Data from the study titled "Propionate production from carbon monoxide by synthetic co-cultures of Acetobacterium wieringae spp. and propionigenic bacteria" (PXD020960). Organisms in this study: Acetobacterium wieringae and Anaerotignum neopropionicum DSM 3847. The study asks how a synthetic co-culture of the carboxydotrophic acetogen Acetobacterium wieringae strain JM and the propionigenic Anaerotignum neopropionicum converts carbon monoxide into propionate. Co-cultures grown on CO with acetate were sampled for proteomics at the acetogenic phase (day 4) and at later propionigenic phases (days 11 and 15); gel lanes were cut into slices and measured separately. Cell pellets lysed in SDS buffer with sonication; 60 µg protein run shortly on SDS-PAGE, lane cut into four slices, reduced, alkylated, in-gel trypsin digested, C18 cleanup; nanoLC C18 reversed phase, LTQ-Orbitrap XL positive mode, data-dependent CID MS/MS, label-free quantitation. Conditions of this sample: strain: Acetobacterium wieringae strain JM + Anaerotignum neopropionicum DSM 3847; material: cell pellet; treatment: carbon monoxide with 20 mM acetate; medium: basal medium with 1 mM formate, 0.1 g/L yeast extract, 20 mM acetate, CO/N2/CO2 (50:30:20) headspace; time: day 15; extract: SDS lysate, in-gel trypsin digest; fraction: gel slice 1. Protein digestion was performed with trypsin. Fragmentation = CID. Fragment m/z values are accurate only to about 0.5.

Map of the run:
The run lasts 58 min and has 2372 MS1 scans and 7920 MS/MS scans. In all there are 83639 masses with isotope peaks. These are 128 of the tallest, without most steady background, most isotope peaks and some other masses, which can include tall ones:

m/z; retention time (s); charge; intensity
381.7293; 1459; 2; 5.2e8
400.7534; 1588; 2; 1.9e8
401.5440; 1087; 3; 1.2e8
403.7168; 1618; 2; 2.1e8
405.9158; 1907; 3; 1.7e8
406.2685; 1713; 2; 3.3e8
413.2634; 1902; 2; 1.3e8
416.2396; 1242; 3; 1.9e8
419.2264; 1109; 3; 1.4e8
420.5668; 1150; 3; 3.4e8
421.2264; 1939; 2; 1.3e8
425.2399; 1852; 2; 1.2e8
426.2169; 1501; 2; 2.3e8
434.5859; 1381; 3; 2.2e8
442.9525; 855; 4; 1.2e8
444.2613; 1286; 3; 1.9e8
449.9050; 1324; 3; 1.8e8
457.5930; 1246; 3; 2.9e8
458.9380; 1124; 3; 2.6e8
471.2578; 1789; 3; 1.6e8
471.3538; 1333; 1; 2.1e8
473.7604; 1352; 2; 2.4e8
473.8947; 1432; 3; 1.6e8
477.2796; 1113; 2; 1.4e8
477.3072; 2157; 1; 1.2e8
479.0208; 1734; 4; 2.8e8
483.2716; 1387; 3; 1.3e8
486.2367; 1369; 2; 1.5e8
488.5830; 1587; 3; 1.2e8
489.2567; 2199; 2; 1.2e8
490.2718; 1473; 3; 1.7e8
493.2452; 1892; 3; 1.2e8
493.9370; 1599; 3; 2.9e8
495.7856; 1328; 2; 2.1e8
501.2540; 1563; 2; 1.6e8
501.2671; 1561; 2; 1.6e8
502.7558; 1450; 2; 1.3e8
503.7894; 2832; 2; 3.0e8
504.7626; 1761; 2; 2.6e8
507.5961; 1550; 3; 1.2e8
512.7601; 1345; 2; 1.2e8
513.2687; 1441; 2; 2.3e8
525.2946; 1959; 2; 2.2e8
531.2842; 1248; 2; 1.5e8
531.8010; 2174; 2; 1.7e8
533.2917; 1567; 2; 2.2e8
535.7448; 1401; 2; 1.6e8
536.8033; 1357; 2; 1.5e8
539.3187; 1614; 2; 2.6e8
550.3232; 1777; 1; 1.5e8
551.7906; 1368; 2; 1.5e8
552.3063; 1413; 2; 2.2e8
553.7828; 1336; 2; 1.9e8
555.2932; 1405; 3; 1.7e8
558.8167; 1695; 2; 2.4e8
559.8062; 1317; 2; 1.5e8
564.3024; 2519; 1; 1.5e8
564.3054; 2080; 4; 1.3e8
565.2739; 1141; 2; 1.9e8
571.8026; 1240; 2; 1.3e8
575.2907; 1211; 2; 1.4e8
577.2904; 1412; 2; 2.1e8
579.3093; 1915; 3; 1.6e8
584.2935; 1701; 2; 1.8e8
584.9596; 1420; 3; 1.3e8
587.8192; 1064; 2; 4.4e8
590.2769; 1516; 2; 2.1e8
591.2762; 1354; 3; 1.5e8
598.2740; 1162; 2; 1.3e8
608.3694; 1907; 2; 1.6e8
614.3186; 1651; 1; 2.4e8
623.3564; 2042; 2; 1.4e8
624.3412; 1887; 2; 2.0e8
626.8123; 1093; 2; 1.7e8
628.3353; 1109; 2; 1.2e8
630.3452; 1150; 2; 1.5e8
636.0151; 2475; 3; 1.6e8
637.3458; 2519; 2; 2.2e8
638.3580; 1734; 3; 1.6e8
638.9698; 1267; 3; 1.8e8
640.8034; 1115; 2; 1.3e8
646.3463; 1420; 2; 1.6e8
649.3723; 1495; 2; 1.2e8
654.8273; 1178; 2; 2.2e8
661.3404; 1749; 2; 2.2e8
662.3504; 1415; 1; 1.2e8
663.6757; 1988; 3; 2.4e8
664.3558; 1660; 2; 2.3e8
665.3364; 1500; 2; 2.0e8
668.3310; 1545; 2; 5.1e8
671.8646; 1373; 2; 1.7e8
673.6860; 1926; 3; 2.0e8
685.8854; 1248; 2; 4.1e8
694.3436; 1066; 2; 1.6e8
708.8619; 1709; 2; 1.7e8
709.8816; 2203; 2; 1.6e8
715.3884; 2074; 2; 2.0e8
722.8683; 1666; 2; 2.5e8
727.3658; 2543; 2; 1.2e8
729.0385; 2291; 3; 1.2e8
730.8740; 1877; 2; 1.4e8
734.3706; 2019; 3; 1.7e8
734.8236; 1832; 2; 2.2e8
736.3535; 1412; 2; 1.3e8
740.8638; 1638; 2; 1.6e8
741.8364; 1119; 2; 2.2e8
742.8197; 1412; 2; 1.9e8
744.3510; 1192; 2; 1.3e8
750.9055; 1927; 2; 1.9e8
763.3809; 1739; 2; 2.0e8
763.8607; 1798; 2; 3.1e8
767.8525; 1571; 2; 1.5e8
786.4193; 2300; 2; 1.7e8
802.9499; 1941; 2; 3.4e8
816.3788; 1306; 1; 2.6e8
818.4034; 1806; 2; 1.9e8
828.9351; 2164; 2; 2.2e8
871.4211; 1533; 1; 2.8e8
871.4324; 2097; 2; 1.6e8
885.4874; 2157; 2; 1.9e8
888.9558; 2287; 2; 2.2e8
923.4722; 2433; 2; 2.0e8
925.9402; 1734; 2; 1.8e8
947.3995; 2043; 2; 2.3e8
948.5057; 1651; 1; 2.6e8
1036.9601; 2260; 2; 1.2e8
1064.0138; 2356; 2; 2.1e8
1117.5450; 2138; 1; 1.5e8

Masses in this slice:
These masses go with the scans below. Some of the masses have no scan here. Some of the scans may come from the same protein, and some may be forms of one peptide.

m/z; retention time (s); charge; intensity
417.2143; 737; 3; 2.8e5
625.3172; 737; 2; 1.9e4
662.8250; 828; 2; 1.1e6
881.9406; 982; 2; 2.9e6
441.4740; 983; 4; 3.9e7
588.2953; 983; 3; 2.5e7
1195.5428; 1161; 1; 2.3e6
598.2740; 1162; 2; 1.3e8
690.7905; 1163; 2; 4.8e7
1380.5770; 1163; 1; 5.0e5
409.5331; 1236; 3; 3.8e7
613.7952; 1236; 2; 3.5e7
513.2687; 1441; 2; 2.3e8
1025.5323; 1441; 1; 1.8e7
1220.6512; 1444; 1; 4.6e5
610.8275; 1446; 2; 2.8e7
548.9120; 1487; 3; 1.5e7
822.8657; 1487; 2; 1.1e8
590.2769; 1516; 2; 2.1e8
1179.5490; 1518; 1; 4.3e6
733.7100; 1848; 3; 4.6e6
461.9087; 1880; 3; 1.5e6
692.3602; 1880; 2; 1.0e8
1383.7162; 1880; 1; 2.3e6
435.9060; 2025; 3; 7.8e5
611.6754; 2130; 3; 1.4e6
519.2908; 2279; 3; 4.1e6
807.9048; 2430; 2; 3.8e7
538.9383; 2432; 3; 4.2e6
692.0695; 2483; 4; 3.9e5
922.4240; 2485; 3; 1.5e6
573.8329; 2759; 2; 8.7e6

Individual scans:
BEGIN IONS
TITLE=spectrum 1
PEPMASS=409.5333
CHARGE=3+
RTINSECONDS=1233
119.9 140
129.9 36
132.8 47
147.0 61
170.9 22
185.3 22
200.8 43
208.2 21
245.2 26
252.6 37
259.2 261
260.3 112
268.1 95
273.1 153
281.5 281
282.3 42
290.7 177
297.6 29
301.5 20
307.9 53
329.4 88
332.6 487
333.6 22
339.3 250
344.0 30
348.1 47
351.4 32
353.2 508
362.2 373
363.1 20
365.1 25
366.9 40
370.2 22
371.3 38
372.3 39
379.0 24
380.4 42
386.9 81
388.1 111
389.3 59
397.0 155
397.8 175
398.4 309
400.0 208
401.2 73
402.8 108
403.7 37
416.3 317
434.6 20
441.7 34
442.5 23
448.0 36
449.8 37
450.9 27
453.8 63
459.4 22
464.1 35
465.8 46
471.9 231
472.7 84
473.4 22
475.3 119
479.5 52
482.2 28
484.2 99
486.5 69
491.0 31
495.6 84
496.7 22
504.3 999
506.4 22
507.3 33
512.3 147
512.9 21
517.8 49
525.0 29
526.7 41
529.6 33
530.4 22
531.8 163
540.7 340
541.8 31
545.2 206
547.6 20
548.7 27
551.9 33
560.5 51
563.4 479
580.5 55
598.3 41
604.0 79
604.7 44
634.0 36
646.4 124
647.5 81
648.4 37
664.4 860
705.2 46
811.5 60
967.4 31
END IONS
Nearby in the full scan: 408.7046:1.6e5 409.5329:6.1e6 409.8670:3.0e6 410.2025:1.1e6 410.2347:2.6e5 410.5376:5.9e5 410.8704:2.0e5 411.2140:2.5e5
Suggested sequence: RTASFC[+57.0215]DELK - 99%
Source protein: Glycerol kinase (glpK, A0A5D0WH57, Acetobacterium wieringae)
Ion assignments:
- 504.3: y4
- 664.4: y5
- 353.2: b6-H2O++
- 332.6: y5++
- 563.4: b5
- 362.2: b6++
- 540.7: b9++
- 416.3: b4
- 531.8: b9-H2O++
- 646.4: y5-H2O
- 475.3: b8-H2O++
- 260.3: y2
- 484.2: b8++
- 329.4: b3
- 811.5: y6
- 371.3: y3-H2O
- 449.8: y7++
- 967.4: b8

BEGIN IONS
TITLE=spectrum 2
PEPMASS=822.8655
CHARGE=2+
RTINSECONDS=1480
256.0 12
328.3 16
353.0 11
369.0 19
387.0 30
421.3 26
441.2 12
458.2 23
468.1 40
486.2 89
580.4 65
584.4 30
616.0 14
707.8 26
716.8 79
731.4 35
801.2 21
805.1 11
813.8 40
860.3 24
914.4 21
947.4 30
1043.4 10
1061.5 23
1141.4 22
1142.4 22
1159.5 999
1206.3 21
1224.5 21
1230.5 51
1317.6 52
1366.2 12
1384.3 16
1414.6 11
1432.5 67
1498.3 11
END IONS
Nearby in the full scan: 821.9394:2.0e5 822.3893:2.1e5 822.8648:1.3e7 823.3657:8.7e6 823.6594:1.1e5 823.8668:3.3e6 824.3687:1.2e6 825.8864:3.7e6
Suggested sequence: LVDSAPDSEFYC[+57.0215]NK - 99%
Source protein: Glycerol kinase (glpK, A0A5D0WH57, Acetobacterium wieringae)
Ion assignments:
- 1159.5: y9
- 486.2: b5
- 716.8: y12++
- 1432.5: y12
- 580.4: y9++
- 1317.6: y11
- 1230.5: y10
- 813.8: parent-H2O++
- 468.1: b5-H2O
- 731.4: y5
- 947.4: y7
- 584.4: y4
- 421.3: y3
- 707.8: y12-H2O++
- 860.3: y6
- 458.2: a5
- 1061.5: b10
- 1141.4: y9-H2O
- 914.4: b9
- 1224.5: b11
- 1414.6: y12-H2O

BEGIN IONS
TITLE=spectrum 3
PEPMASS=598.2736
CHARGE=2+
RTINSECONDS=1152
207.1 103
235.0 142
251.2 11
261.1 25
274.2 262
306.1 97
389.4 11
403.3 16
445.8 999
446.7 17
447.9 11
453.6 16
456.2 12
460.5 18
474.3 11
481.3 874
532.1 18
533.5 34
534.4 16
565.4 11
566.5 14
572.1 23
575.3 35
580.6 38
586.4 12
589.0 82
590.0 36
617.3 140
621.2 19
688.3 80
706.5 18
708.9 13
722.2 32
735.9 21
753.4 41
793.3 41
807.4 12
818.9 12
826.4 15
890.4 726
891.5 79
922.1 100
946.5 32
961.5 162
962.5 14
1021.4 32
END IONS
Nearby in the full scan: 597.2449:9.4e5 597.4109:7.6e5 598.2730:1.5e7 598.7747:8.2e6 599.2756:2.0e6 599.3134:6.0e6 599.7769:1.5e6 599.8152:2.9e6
Suggested sequence: SFAPAM[+15.9949]DADVR - 99%
Source protein: Glycerol kinase (glpK, A0A5D0WH57, Acetobacterium wieringae)
Ion assignments:
- 445.8: y8++
- 481.3: y9++
- 890.4: y8
- 274.2: y2
- 961.5: y9
- 235.0: b2
- 207.1: a2
- 922.1: b9
- 306.1: b3
- 589.0: parent-H2O++
- 891.5: y8 isotope
- 793.3: y7
- 575.3: y5
- 722.2: y6
- 1021.4: b10
- 621.2: b6
- 962.5: y9 isotope
- 807.4: b8

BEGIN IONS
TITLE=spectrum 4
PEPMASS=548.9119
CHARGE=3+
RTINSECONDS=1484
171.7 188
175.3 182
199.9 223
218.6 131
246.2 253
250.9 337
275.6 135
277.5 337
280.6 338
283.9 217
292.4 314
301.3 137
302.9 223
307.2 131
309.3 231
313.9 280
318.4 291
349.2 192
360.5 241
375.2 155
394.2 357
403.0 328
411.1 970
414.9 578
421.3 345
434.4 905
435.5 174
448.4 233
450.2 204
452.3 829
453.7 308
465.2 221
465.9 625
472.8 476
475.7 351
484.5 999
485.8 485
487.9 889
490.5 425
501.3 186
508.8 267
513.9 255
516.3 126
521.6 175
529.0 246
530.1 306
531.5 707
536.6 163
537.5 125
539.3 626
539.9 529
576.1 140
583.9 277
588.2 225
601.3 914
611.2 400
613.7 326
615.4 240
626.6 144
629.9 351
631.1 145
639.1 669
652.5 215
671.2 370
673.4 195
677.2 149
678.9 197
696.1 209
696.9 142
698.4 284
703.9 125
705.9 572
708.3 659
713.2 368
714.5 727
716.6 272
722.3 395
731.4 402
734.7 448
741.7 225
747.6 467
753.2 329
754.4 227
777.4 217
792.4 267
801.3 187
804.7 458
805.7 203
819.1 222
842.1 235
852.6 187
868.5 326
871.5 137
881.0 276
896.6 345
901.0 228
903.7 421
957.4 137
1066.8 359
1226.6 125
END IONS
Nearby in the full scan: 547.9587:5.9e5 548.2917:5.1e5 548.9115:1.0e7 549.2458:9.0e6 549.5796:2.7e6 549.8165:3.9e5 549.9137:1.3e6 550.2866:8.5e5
Suggested sequence: LVDSAPDSEFYC[+57.0215]NK - 95%
Source protein: Glycerol kinase (glpK, A0A5D0WH57, Acetobacterium wieringae)
Ion assignments:
- 531.5: y8++ or b10++
- 414.9: b4
- 403.0: y3-H2O
- 583.9: y4
- 716.6: y12++
- 615.4: y10++
- 842.1: y6-H2O

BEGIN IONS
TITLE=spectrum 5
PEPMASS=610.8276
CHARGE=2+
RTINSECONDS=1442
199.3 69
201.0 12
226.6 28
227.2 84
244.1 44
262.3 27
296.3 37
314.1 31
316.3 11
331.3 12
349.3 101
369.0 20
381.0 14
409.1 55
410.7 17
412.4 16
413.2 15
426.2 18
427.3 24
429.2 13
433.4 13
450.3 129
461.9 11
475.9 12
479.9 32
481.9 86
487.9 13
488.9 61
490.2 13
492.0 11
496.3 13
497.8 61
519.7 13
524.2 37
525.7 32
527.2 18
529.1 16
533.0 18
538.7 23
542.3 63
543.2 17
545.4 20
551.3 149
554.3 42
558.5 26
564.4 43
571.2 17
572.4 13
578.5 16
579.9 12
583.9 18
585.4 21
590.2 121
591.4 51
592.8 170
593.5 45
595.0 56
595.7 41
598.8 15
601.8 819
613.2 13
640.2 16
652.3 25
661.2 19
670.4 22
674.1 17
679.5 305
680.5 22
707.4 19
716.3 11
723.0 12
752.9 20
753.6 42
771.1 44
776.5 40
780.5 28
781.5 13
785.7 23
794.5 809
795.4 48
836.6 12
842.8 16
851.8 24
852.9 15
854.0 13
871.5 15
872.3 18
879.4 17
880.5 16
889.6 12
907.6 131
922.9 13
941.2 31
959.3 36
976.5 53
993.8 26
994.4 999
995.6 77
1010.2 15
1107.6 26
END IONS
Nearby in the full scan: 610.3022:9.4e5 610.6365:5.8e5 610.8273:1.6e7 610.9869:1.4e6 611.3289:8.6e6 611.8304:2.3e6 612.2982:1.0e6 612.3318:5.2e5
Suggested sequence: ILSLDAGTTSSR - 99%
Source protein: Glycerol kinase (glpK, A0A5D0WH57, Acetobacterium wieringae)
Ion assignments:
- 994.4: y10
- 601.8: parent-H2O++
- 794.5: y8
- 679.5: y7
- 551.3: y5
- 907.6: y9
- 450.3: y4
- 590.2: y6-H2O
- 349.3: y3
- 227.2: b2
- 995.6: y10 isotope
- 199.3: a2
- 542.3: b5
- 497.8: y10++
- 976.5: y10-H2O
- 795.4: y8 isotope
- 244.1: y2-H2O
- 753.6: b8-H2O
- 776.5: y8-H2O
- 296.3: b3-H2O
- 262.3: y2
- 1107.6: y11
- 652.3: b7-H2O
- 427.3: b4
- 680.5: y7 isotope
- 670.4: b7
- 585.4: a6
- 543.2: b5 isotope

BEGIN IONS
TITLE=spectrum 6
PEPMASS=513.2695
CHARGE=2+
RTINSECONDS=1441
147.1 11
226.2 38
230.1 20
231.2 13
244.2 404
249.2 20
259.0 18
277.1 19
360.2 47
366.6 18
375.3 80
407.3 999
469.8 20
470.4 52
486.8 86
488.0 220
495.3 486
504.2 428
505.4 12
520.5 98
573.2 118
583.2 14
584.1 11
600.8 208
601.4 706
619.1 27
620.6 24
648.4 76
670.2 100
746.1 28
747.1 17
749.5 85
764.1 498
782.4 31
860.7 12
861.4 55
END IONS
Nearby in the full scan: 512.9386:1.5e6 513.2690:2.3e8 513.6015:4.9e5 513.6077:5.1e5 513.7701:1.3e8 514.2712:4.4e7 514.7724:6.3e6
Suggested sequence: EFTQIYPK - 99%
Source protein: Glycerol kinase (glpK, A0A5D0WH57, Acetobacterium wieringae)
Ion assignments:
- 407.3: y3
- 601.4: b5-H2O
- 504.2: parent-H2O++
- 244.2: y2
- 520.5: y4
- 749.5: y6
- 375.3: y6++
- 648.4: y5
- 861.4: b7-H2O
- 360.2: b3-H2O
- 226.2: y2-H2O
- 782.4: b6
- 619.1: b5
- 249.2: a2

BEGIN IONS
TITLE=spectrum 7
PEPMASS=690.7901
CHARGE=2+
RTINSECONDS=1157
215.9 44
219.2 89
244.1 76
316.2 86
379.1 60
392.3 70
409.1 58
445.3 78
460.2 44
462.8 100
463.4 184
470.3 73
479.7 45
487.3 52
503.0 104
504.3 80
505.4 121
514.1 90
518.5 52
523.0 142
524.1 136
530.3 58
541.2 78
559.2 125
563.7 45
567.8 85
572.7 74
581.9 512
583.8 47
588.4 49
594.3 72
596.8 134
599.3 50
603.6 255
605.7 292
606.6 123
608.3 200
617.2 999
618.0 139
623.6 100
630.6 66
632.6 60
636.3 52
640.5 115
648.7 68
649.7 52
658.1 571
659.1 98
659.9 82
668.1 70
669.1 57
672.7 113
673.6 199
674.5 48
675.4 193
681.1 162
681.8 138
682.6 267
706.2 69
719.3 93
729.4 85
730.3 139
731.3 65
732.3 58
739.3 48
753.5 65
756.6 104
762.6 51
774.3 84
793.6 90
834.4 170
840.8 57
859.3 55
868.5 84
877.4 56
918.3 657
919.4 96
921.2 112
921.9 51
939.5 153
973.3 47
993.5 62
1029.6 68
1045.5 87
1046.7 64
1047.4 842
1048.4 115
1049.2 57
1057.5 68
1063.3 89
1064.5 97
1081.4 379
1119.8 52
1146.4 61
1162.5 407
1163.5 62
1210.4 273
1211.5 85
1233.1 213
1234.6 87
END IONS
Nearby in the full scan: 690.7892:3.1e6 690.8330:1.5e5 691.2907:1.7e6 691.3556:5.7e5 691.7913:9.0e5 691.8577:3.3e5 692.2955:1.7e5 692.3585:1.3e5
Suggested sequence: AVEC[+57.0215]SKGWEDAE - 99%
Source protein: Glycerol kinase (glpK, A0A5D0WH57, Acetobacterium wieringae)
Ion assignments:
- 617.2: b11++
- 1047.4: b9
- 918.3: b8
- 581.9: b10++
- 1162.5: b10
- 1081.4: y9
- 1210.4: y10
- 675.4: b6
- 834.4: y7
- 1048.4: b9 isotope
- 919.4: b8 isotope
- 219.2: y2
- 1211.5: y10 isotope
- 541.2: y9++
- 706.2: y6
- 1029.6: b9-H2O
- 1163.5: b10 isotope
- 460.2: b4

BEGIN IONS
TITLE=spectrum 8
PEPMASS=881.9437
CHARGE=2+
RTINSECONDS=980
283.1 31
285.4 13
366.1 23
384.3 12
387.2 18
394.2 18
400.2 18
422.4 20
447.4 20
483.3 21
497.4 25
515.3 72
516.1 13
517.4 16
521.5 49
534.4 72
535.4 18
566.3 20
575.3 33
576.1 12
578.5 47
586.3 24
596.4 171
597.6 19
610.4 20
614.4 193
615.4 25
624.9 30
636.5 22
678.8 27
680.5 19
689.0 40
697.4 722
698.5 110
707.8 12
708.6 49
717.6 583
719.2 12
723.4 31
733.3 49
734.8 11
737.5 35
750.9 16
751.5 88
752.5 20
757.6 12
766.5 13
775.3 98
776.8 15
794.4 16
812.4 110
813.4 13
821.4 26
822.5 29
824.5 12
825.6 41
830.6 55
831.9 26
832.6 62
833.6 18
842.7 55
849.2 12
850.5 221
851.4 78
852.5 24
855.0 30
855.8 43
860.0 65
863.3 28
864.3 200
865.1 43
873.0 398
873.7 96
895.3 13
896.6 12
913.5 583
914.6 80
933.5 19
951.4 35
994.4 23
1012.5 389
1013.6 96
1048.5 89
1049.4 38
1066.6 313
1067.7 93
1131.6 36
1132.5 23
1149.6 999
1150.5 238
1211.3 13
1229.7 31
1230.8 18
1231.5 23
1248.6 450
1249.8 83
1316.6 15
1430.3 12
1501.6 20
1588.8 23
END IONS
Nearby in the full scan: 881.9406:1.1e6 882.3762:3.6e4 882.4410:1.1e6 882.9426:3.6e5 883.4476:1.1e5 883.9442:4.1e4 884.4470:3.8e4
Suggested sequence: LTDGKVHVTDYSNASR - 99%
Source protein: Glycerol kinase (glpK, A0A5D0WH57, Acetobacterium wieringae)
Ion assignments:
- 1149.6: y10
- 697.4: y6
- 717.6: y13++
- 913.5: y8
- 1248.6: y11
- 873.0: parent-H2O++
- 1012.5: y9
- 1066.6: b10
- 1150.5: y10 isotope
- 850.5: b8
- 614.4: b6
- 596.4: b6-H2O
- 812.4: y7
- 698.5: y6 isotope
- 775.3: y14++
- 1013.6: y9 isotope
- 1067.7: b10 isotope
- 751.5: b7
- 914.6: y8 isotope
- 851.4: b8 isotope
- 534.4: y5
- 515.3: b5
- 832.6: b8-H2O
- 825.6: y15++
- 689.0: y12++
- 1131.6: y10-H2O
- 575.3: y10++
- 723.4: a7
- 1229.7: b11
- 624.9: y11++
- 497.4: b5-H2O
- 615.4: b6 isotope
- 1588.8: b15
- 752.5: b7 isotope
- 535.4: y5 isotope
- 1230.8: b11 isotope
- 516.1: b5 isotope
- 813.4: y7 isotope

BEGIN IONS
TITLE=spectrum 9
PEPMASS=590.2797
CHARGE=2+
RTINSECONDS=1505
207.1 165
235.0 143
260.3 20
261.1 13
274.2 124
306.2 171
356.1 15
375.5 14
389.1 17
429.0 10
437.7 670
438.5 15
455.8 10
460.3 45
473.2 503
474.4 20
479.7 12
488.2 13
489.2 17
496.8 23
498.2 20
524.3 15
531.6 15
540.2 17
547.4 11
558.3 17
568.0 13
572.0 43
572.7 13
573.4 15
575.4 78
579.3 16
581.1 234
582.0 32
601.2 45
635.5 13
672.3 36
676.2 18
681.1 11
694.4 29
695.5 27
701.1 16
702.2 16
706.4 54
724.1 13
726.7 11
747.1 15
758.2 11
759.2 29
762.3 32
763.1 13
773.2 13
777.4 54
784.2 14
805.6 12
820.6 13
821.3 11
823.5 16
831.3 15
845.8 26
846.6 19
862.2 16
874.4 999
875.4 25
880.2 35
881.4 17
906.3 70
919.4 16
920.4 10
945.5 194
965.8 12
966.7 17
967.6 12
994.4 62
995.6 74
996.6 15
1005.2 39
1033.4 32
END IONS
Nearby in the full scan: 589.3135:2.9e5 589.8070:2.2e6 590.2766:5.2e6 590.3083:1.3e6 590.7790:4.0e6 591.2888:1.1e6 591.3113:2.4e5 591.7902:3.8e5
Relative to scan 3, this peptide measures about 15.99 Da lighter. The peaks in common include that scan's b2, b3, y2 and y5. Moved by the same mass, divided by the ion's charge: scan 3's b9 to 906.3, y6 to 706.4, y7 to 777.4, y8 to 874.4, y8++ to 437.7.
Suggested sequence: SFAPAMDADVR - 99%
Source protein: Glycerol kinase (glpK, A0A5D0WH57, Acetobacterium wieringae)
Ion assignments:
- 874.4: y8
- 437.7: y8++
- 473.2: y9++
- 581.1: parent-H2O++
- 945.5: y9
- 306.2: b3
- 207.1: a2
- 235.0: b2
- 274.2: y2
- 575.4: y5
- 906.3: b9
- 777.4: y7
- 706.4: y6
- 460.3: y4
- 875.4: y8 isotope

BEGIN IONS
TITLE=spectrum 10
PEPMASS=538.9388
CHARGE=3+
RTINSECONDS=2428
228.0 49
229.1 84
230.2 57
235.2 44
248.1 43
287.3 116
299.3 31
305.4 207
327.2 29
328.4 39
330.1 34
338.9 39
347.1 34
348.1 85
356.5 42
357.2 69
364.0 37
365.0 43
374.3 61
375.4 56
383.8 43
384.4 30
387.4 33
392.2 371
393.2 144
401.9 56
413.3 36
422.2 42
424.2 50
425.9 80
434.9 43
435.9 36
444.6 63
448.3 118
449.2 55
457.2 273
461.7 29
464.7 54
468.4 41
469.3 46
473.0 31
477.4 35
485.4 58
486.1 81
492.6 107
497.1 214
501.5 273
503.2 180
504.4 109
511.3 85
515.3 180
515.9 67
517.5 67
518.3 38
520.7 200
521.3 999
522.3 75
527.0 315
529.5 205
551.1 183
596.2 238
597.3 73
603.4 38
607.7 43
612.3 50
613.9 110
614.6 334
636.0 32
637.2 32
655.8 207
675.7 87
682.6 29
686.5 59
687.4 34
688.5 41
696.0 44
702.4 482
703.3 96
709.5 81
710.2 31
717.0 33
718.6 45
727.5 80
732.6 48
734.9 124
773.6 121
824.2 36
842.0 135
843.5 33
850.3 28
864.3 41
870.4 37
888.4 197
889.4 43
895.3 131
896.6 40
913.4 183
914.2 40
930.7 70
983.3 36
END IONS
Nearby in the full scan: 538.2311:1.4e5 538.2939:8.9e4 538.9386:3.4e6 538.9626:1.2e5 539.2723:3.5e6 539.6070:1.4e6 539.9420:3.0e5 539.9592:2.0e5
Suggested sequence: ENTGLVIDAYFSGTK - 99%
Source protein: Glycerol kinase (glpK, A0A5D0WH57, Acetobacterium wieringae)
Ion assignments:
- 521.3: y5-H2O
- 702.4: y6
- 392.2: y4
- 614.6: b6
- 457.2: b9++
- 501.5: y9++
- 655.8: b12++
- 305.4: y3
- 888.4: y8
- 913.4: b9
- 551.1: y10++
- 515.3: b5
- 773.6: y7
- 448.3: b9-H2O++
- 703.3: y6 isotope
- 727.5: b7
- 889.4: y8 isotope
- 248.1: y2
- 914.2: b9 isotope

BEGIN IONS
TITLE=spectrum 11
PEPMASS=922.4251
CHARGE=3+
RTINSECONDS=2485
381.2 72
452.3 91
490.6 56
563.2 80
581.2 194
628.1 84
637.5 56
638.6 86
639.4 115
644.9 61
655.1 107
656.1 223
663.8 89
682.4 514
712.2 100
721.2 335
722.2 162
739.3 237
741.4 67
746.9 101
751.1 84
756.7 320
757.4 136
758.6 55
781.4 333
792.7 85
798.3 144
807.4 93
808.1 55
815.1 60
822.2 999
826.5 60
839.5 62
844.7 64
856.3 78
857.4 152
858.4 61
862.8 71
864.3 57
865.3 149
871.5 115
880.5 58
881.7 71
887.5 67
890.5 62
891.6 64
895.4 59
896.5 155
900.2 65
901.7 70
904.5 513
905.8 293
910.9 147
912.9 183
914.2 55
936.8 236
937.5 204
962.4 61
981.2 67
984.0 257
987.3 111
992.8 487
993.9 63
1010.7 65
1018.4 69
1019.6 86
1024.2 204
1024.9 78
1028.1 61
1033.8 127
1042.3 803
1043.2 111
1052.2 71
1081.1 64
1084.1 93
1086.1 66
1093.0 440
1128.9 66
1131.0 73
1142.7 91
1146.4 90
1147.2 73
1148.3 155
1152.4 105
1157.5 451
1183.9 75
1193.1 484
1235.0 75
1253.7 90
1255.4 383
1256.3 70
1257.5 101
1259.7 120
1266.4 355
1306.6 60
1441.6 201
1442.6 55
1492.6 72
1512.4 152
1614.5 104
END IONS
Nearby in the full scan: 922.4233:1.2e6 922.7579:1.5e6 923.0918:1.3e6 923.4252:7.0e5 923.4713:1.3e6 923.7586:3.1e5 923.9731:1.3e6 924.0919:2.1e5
Suggested sequence: AGWVEHDAM[+15.9949]EIWATQSGVVTEAM[+15.9949]SK - 98%
Source protein: Glycerol kinase (glpK, A0A5D0WH57, Acetobacterium wieringae)
Ion assignments:
- 1042.3: b19++
- 682.4: y6
- 992.8: b18++
- 1193.1: b22++
- 1157.5: b21++
- 1093.0: b20++
- 1255.4: b11
- 1266.4: b23++
- 721.2: b12++
- 781.4: y7
- 756.7: b13++
- 905.8: b16-H2O++
- 984.0: b18-H2O++
- 1024.2: y10
- 937.5: y9
- 1441.6: b12
- 581.2: y5
- 871.5: b15++
- 1152.4: y11
- 746.9: y14-H2O++
- 1257.5: b23-H2O++
- 712.2: b12-H2O++
- 807.4: b14++
- 1084.1: b20-H2O++
- 452.3: y4
- 1253.7: y12
- 381.2: y3
- 1256.3: b11 isotope
- 1306.6: y13-H2O
- 880.5: y8
- 1442.6: b12 isotope

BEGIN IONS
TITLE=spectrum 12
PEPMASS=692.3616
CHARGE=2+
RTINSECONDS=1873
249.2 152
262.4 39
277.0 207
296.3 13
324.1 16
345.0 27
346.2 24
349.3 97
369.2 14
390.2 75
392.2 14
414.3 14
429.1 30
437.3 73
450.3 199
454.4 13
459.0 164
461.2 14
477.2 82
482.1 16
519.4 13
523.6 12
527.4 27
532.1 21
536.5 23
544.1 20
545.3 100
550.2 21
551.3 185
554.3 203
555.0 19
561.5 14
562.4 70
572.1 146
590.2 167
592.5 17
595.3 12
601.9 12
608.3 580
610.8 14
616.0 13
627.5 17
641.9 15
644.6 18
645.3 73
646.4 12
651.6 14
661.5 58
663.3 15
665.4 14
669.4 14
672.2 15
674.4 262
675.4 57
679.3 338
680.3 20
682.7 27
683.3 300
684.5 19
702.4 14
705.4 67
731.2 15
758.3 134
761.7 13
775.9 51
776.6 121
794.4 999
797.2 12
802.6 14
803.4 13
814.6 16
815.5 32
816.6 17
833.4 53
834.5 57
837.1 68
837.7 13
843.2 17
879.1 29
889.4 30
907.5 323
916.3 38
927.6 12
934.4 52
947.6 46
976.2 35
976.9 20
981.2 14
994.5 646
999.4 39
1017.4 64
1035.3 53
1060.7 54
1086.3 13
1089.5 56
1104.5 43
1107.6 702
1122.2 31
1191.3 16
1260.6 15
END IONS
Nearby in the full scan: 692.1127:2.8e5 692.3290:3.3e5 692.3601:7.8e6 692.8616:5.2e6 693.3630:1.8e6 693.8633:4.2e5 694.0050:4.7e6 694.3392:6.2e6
Against scan 5, this peptide measures about 163.07 Da heavier. The peaks in common include scan 5's y3, y4, y5, y7, y8, y9, y10 and y11. Shifted by that mass: scan 5's b2 to 390.2 (b3 here), b5 to 705.4 (b6 here), b7 to 833.4 (b8 here).
Suggested sequence: YILSLDAGTTSSR - 99%
Source protein: Glycerol kinase (glpK, A0A5D0WH57, Acetobacterium wieringae)
Ion assignments:
- 794.4: y8
- 1107.6: y11
- 994.5: y10
- 608.3: y6
- 679.3: y7
- 907.5: y9
- 683.3: parent-H2O++
- 277.0: b2
- 554.3: y11++
- 450.3: y4
- 551.3: y5
- 590.2: b5 or y6-H2O
- 249.2: a2
- 758.3: b7-H2O
- 776.6: b7
- 545.3: y11-H2O++
- 349.3: y3
- 477.2: b4
- 390.2: b3
- 562.4: a5
- 705.4: b6
- 1089.5: y11-H2O
- 833.4: b8
- 934.4: b9
- 815.5: b8-H2O
- 889.4: y9-H2O
- 680.3: y7 isotope
- 816.6: b8-H2O isotope

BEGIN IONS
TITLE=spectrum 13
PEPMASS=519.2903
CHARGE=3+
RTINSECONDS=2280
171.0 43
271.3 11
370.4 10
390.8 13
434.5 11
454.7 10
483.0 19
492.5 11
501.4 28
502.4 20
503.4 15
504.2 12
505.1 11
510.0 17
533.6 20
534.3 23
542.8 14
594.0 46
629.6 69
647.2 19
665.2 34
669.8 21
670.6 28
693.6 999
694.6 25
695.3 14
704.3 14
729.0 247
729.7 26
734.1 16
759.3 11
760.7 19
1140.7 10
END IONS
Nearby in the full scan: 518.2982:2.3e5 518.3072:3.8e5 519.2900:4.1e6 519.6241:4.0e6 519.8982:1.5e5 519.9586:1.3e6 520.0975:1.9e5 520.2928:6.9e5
Suggested sequence: VAGAAIQWLRDEVK - 99%
Source protein: Glycerol kinase (glpK, A0A5D0WH57, Acetobacterium wieringae)
Ion assignments:
- 693.6: y12++
- 729.0: y13++
- 629.6: y10++
- 594.0: y9++
- 171.0: b2
- 665.2: y11++
- 534.3: b10++

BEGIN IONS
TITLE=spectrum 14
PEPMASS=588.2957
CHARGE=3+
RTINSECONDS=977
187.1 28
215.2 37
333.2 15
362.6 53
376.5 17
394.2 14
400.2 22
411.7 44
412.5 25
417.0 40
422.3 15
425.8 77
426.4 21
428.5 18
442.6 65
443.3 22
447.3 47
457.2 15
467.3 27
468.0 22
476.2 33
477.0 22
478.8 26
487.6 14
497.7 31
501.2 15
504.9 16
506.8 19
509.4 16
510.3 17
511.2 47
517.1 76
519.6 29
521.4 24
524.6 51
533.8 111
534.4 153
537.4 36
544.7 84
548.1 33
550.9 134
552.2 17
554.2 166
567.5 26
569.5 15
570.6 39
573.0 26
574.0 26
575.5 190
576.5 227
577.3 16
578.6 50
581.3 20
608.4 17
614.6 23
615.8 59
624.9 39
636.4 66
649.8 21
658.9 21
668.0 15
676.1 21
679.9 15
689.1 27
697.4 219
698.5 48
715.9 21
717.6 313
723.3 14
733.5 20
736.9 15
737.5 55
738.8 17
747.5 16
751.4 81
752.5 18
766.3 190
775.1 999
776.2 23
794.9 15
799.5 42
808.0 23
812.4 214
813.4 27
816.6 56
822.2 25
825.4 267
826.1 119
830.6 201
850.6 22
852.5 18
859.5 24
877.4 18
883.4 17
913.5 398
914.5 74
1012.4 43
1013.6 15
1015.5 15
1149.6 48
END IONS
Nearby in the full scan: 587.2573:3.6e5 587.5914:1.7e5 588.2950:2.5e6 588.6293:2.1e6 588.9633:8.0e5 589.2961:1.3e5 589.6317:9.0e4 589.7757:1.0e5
The same neutral mass as scan 8, in a different charge state and at about the same time. The peaks in common include scan 8's y9, y10, y10++, y11++, y12++, y13++, y14++ and y15++.
Suggested sequence: LTDGKVHVTDYSNASR - 99%
Source protein: Glycerol kinase (glpK, A0A5D0WH57, Acetobacterium wieringae)
Ion assignments:
- 775.1: y14++
- 913.5: y8
- 717.6: y13++
- 825.4: y15++
- 697.4: y6
- 812.4: y7
- 766.3: y14-H2O++ or y14-NH3++
- 575.5: y10++
- 534.4: y5
- 550.9: y15+++
- 533.8: b10++
- 751.4: b7 or b14++
- 425.8: b8++
- 914.5: y8 isotope
- 1149.6: y10
- 698.5: y6 isotope
- 447.3: y4
- 1012.4: y9
- 624.9: y11++
- 215.2: b2
- 187.1: a2
- 813.4: y7 isotope
- 689.1: y12++
- 850.6: b8
- 658.9: b12++
- 715.9: b13++
- 733.5: b7-H2O
- 1013.6: y9 isotope

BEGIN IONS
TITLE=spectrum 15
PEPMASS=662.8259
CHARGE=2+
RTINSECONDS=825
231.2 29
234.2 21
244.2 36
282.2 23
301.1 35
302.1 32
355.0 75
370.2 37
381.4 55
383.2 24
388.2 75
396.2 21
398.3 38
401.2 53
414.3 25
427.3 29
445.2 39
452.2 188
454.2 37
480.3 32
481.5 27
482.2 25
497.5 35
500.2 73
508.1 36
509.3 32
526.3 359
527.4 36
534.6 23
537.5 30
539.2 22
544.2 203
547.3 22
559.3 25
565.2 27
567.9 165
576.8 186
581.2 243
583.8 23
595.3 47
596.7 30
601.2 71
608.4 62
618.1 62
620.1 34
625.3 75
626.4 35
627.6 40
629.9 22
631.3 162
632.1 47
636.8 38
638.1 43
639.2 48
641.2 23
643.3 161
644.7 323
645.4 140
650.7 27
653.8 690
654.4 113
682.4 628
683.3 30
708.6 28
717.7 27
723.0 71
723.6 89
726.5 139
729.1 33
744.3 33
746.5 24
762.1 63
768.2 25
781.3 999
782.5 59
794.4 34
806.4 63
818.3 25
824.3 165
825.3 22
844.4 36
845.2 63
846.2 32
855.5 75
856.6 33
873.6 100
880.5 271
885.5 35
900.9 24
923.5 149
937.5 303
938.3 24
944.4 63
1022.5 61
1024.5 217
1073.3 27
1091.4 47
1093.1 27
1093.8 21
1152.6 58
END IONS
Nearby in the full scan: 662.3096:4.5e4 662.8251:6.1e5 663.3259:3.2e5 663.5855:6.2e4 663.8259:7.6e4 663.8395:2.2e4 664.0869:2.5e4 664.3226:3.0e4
Relative to scan 11, the neutral mass is about 1440.62 Da lighter. Recurring here: that scan's y4, y5, y6, y7, y8, y9, y10 and y11.
Suggested sequence: ATQSGVVTEAM[+15.9949]SK - 99%
Source protein: Glycerol kinase (glpK, A0A5D0WH57, Acetobacterium wieringae)
Ion assignments:
- 781.3: y7
- 653.8: parent-H2O++
- 682.4: y6
- 526.3: b6-H2O
- 937.5: y9
- 880.5: y8
- 581.2: y5
- 1024.5: y10
- 544.2: b6
- 452.2: y4
- 576.8: y11++
- 567.9: y11-H2O++
- 643.3: b7
- 726.5: b8-H2O
- 873.6: b9
- 855.5: b9-H2O
- 388.2: b4
- 625.3: b7-H2O
- 782.5: y7 isotope
- 1152.6: y11
- 445.2: b5
- 370.2: b4-H2O
- 527.4: b6-H2O isotope
- 301.1: b3
- 856.6: b9-H2O isotope
- 744.3: b8
- 683.3: y6 isotope
- 427.3: b5-H2O
- 938.3: y9 isotope
- 234.2: y2

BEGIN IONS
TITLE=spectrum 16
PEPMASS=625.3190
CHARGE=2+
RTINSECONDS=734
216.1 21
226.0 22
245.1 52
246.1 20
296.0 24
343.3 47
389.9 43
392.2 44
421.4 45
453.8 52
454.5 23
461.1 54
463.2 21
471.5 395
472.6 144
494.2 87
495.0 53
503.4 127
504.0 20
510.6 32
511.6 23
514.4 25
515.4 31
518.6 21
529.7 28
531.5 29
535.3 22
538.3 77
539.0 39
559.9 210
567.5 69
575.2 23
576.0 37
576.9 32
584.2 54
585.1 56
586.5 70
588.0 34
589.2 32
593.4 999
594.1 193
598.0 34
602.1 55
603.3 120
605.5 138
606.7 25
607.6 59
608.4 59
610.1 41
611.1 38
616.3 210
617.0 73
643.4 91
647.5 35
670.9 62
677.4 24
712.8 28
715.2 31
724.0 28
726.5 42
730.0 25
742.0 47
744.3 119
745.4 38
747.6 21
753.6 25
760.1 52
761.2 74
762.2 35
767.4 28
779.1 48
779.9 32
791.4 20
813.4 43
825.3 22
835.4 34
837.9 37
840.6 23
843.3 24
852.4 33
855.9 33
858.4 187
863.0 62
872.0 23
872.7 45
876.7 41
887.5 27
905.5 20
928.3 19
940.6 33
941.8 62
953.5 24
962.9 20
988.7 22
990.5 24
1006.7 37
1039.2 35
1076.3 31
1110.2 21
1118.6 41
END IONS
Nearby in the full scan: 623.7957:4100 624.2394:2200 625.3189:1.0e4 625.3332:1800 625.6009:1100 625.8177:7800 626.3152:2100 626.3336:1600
Suggested sequence: MLM[+15.9949]NTGDKPVK - 99%
Source protein: Glycerol kinase (glpK, A0A5D0WH57, Acetobacterium wieringae)
Ion assignments:
- 471.5: y4
- 559.9: y10++
- 616.3: parent-H2O++
- 858.4: y8
- 472.6: y4 isotope
- 503.4: y9++
- 744.3: y7
- 643.4: y6
- 586.5: y5
- 343.3: y3
- 392.2: b3
- 726.5: y7-H2O
- 1118.6: y10
- 745.4: y7 isotope
- 840.6: y8-H2O

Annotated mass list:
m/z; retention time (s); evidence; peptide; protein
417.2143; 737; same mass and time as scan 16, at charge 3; MLM[+15.9949]NTGDKPVK; glpK
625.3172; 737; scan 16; MLM[+15.9949]NTGDKPVK; glpK
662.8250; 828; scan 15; ATQSGVVTEAM[+15.9949]SK; glpK
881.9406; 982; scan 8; LTDGKVHVTDYSNASR; glpK
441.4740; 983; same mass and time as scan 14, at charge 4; LTDGKVHVTDYSNASR; glpK
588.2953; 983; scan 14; LTDGKVHVTDYSNASR; glpK
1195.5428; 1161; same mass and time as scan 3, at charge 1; SFAPAM[+15.9949]DADVR; glpK
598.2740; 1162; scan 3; SFAPAM[+15.9949]DADVR; glpK
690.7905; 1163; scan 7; AVEC[+57.0215]SKGWEDAE; glpK
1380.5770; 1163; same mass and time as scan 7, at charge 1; AVEC[+57.0215]SKGWEDAE; glpK
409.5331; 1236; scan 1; RTASFC[+57.0215]DELK; glpK
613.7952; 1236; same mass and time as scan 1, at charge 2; RTASFC[+57.0215]DELK; glpK
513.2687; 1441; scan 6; EFTQIYPK; glpK
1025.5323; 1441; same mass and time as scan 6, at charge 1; EFTQIYPK; glpK
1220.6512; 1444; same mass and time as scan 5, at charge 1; ILSLDAGTTSSR; glpK
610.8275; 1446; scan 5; ILSLDAGTTSSR; glpK
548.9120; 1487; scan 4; LVDSAPDSEFYC[+57.0215]NK; glpK
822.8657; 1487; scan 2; LVDSAPDSEFYC[+57.0215]NK; glpK
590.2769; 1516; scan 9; SFAPAMDADVR; glpK
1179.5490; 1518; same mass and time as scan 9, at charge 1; SFAPAMDADVR; glpK
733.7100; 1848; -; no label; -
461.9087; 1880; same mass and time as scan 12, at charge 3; YILSLDAGTTSSR; glpK
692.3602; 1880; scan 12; YILSLDAGTTSSR; glpK
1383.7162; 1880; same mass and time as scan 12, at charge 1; YILSLDAGTTSSR; glpK
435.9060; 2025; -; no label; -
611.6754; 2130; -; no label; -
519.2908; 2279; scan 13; VAGAAIQWLRDEVK; glpK
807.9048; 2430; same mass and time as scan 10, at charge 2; ENTGLVIDAYFSGTK; glpK
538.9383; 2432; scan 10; ENTGLVIDAYFSGTK; glpK
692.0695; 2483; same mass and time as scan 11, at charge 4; AGWVEHDAM[+15.9949]EIWATQSGVVTEAM[+15.9949]SK; glpK
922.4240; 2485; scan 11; AGWVEHDAM[+15.9949]EIWATQSGVVTEAM[+15.9949]SK; glpK
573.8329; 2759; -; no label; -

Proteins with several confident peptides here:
- Scans 1, 2, 3, 4, 5, 6, 7, 8, 9, 10, 11, 12, 13, 14, 15 and 16: 13 peptides of Glycerol kinase (glpK, A0A5D0WH57, Acetobacterium wieringae). These scans cover residues 4-16, 33-65, 106-115, 125-139, 172-187, 267-277, 304-331, 465-475 and 485-496 of its 496 residues.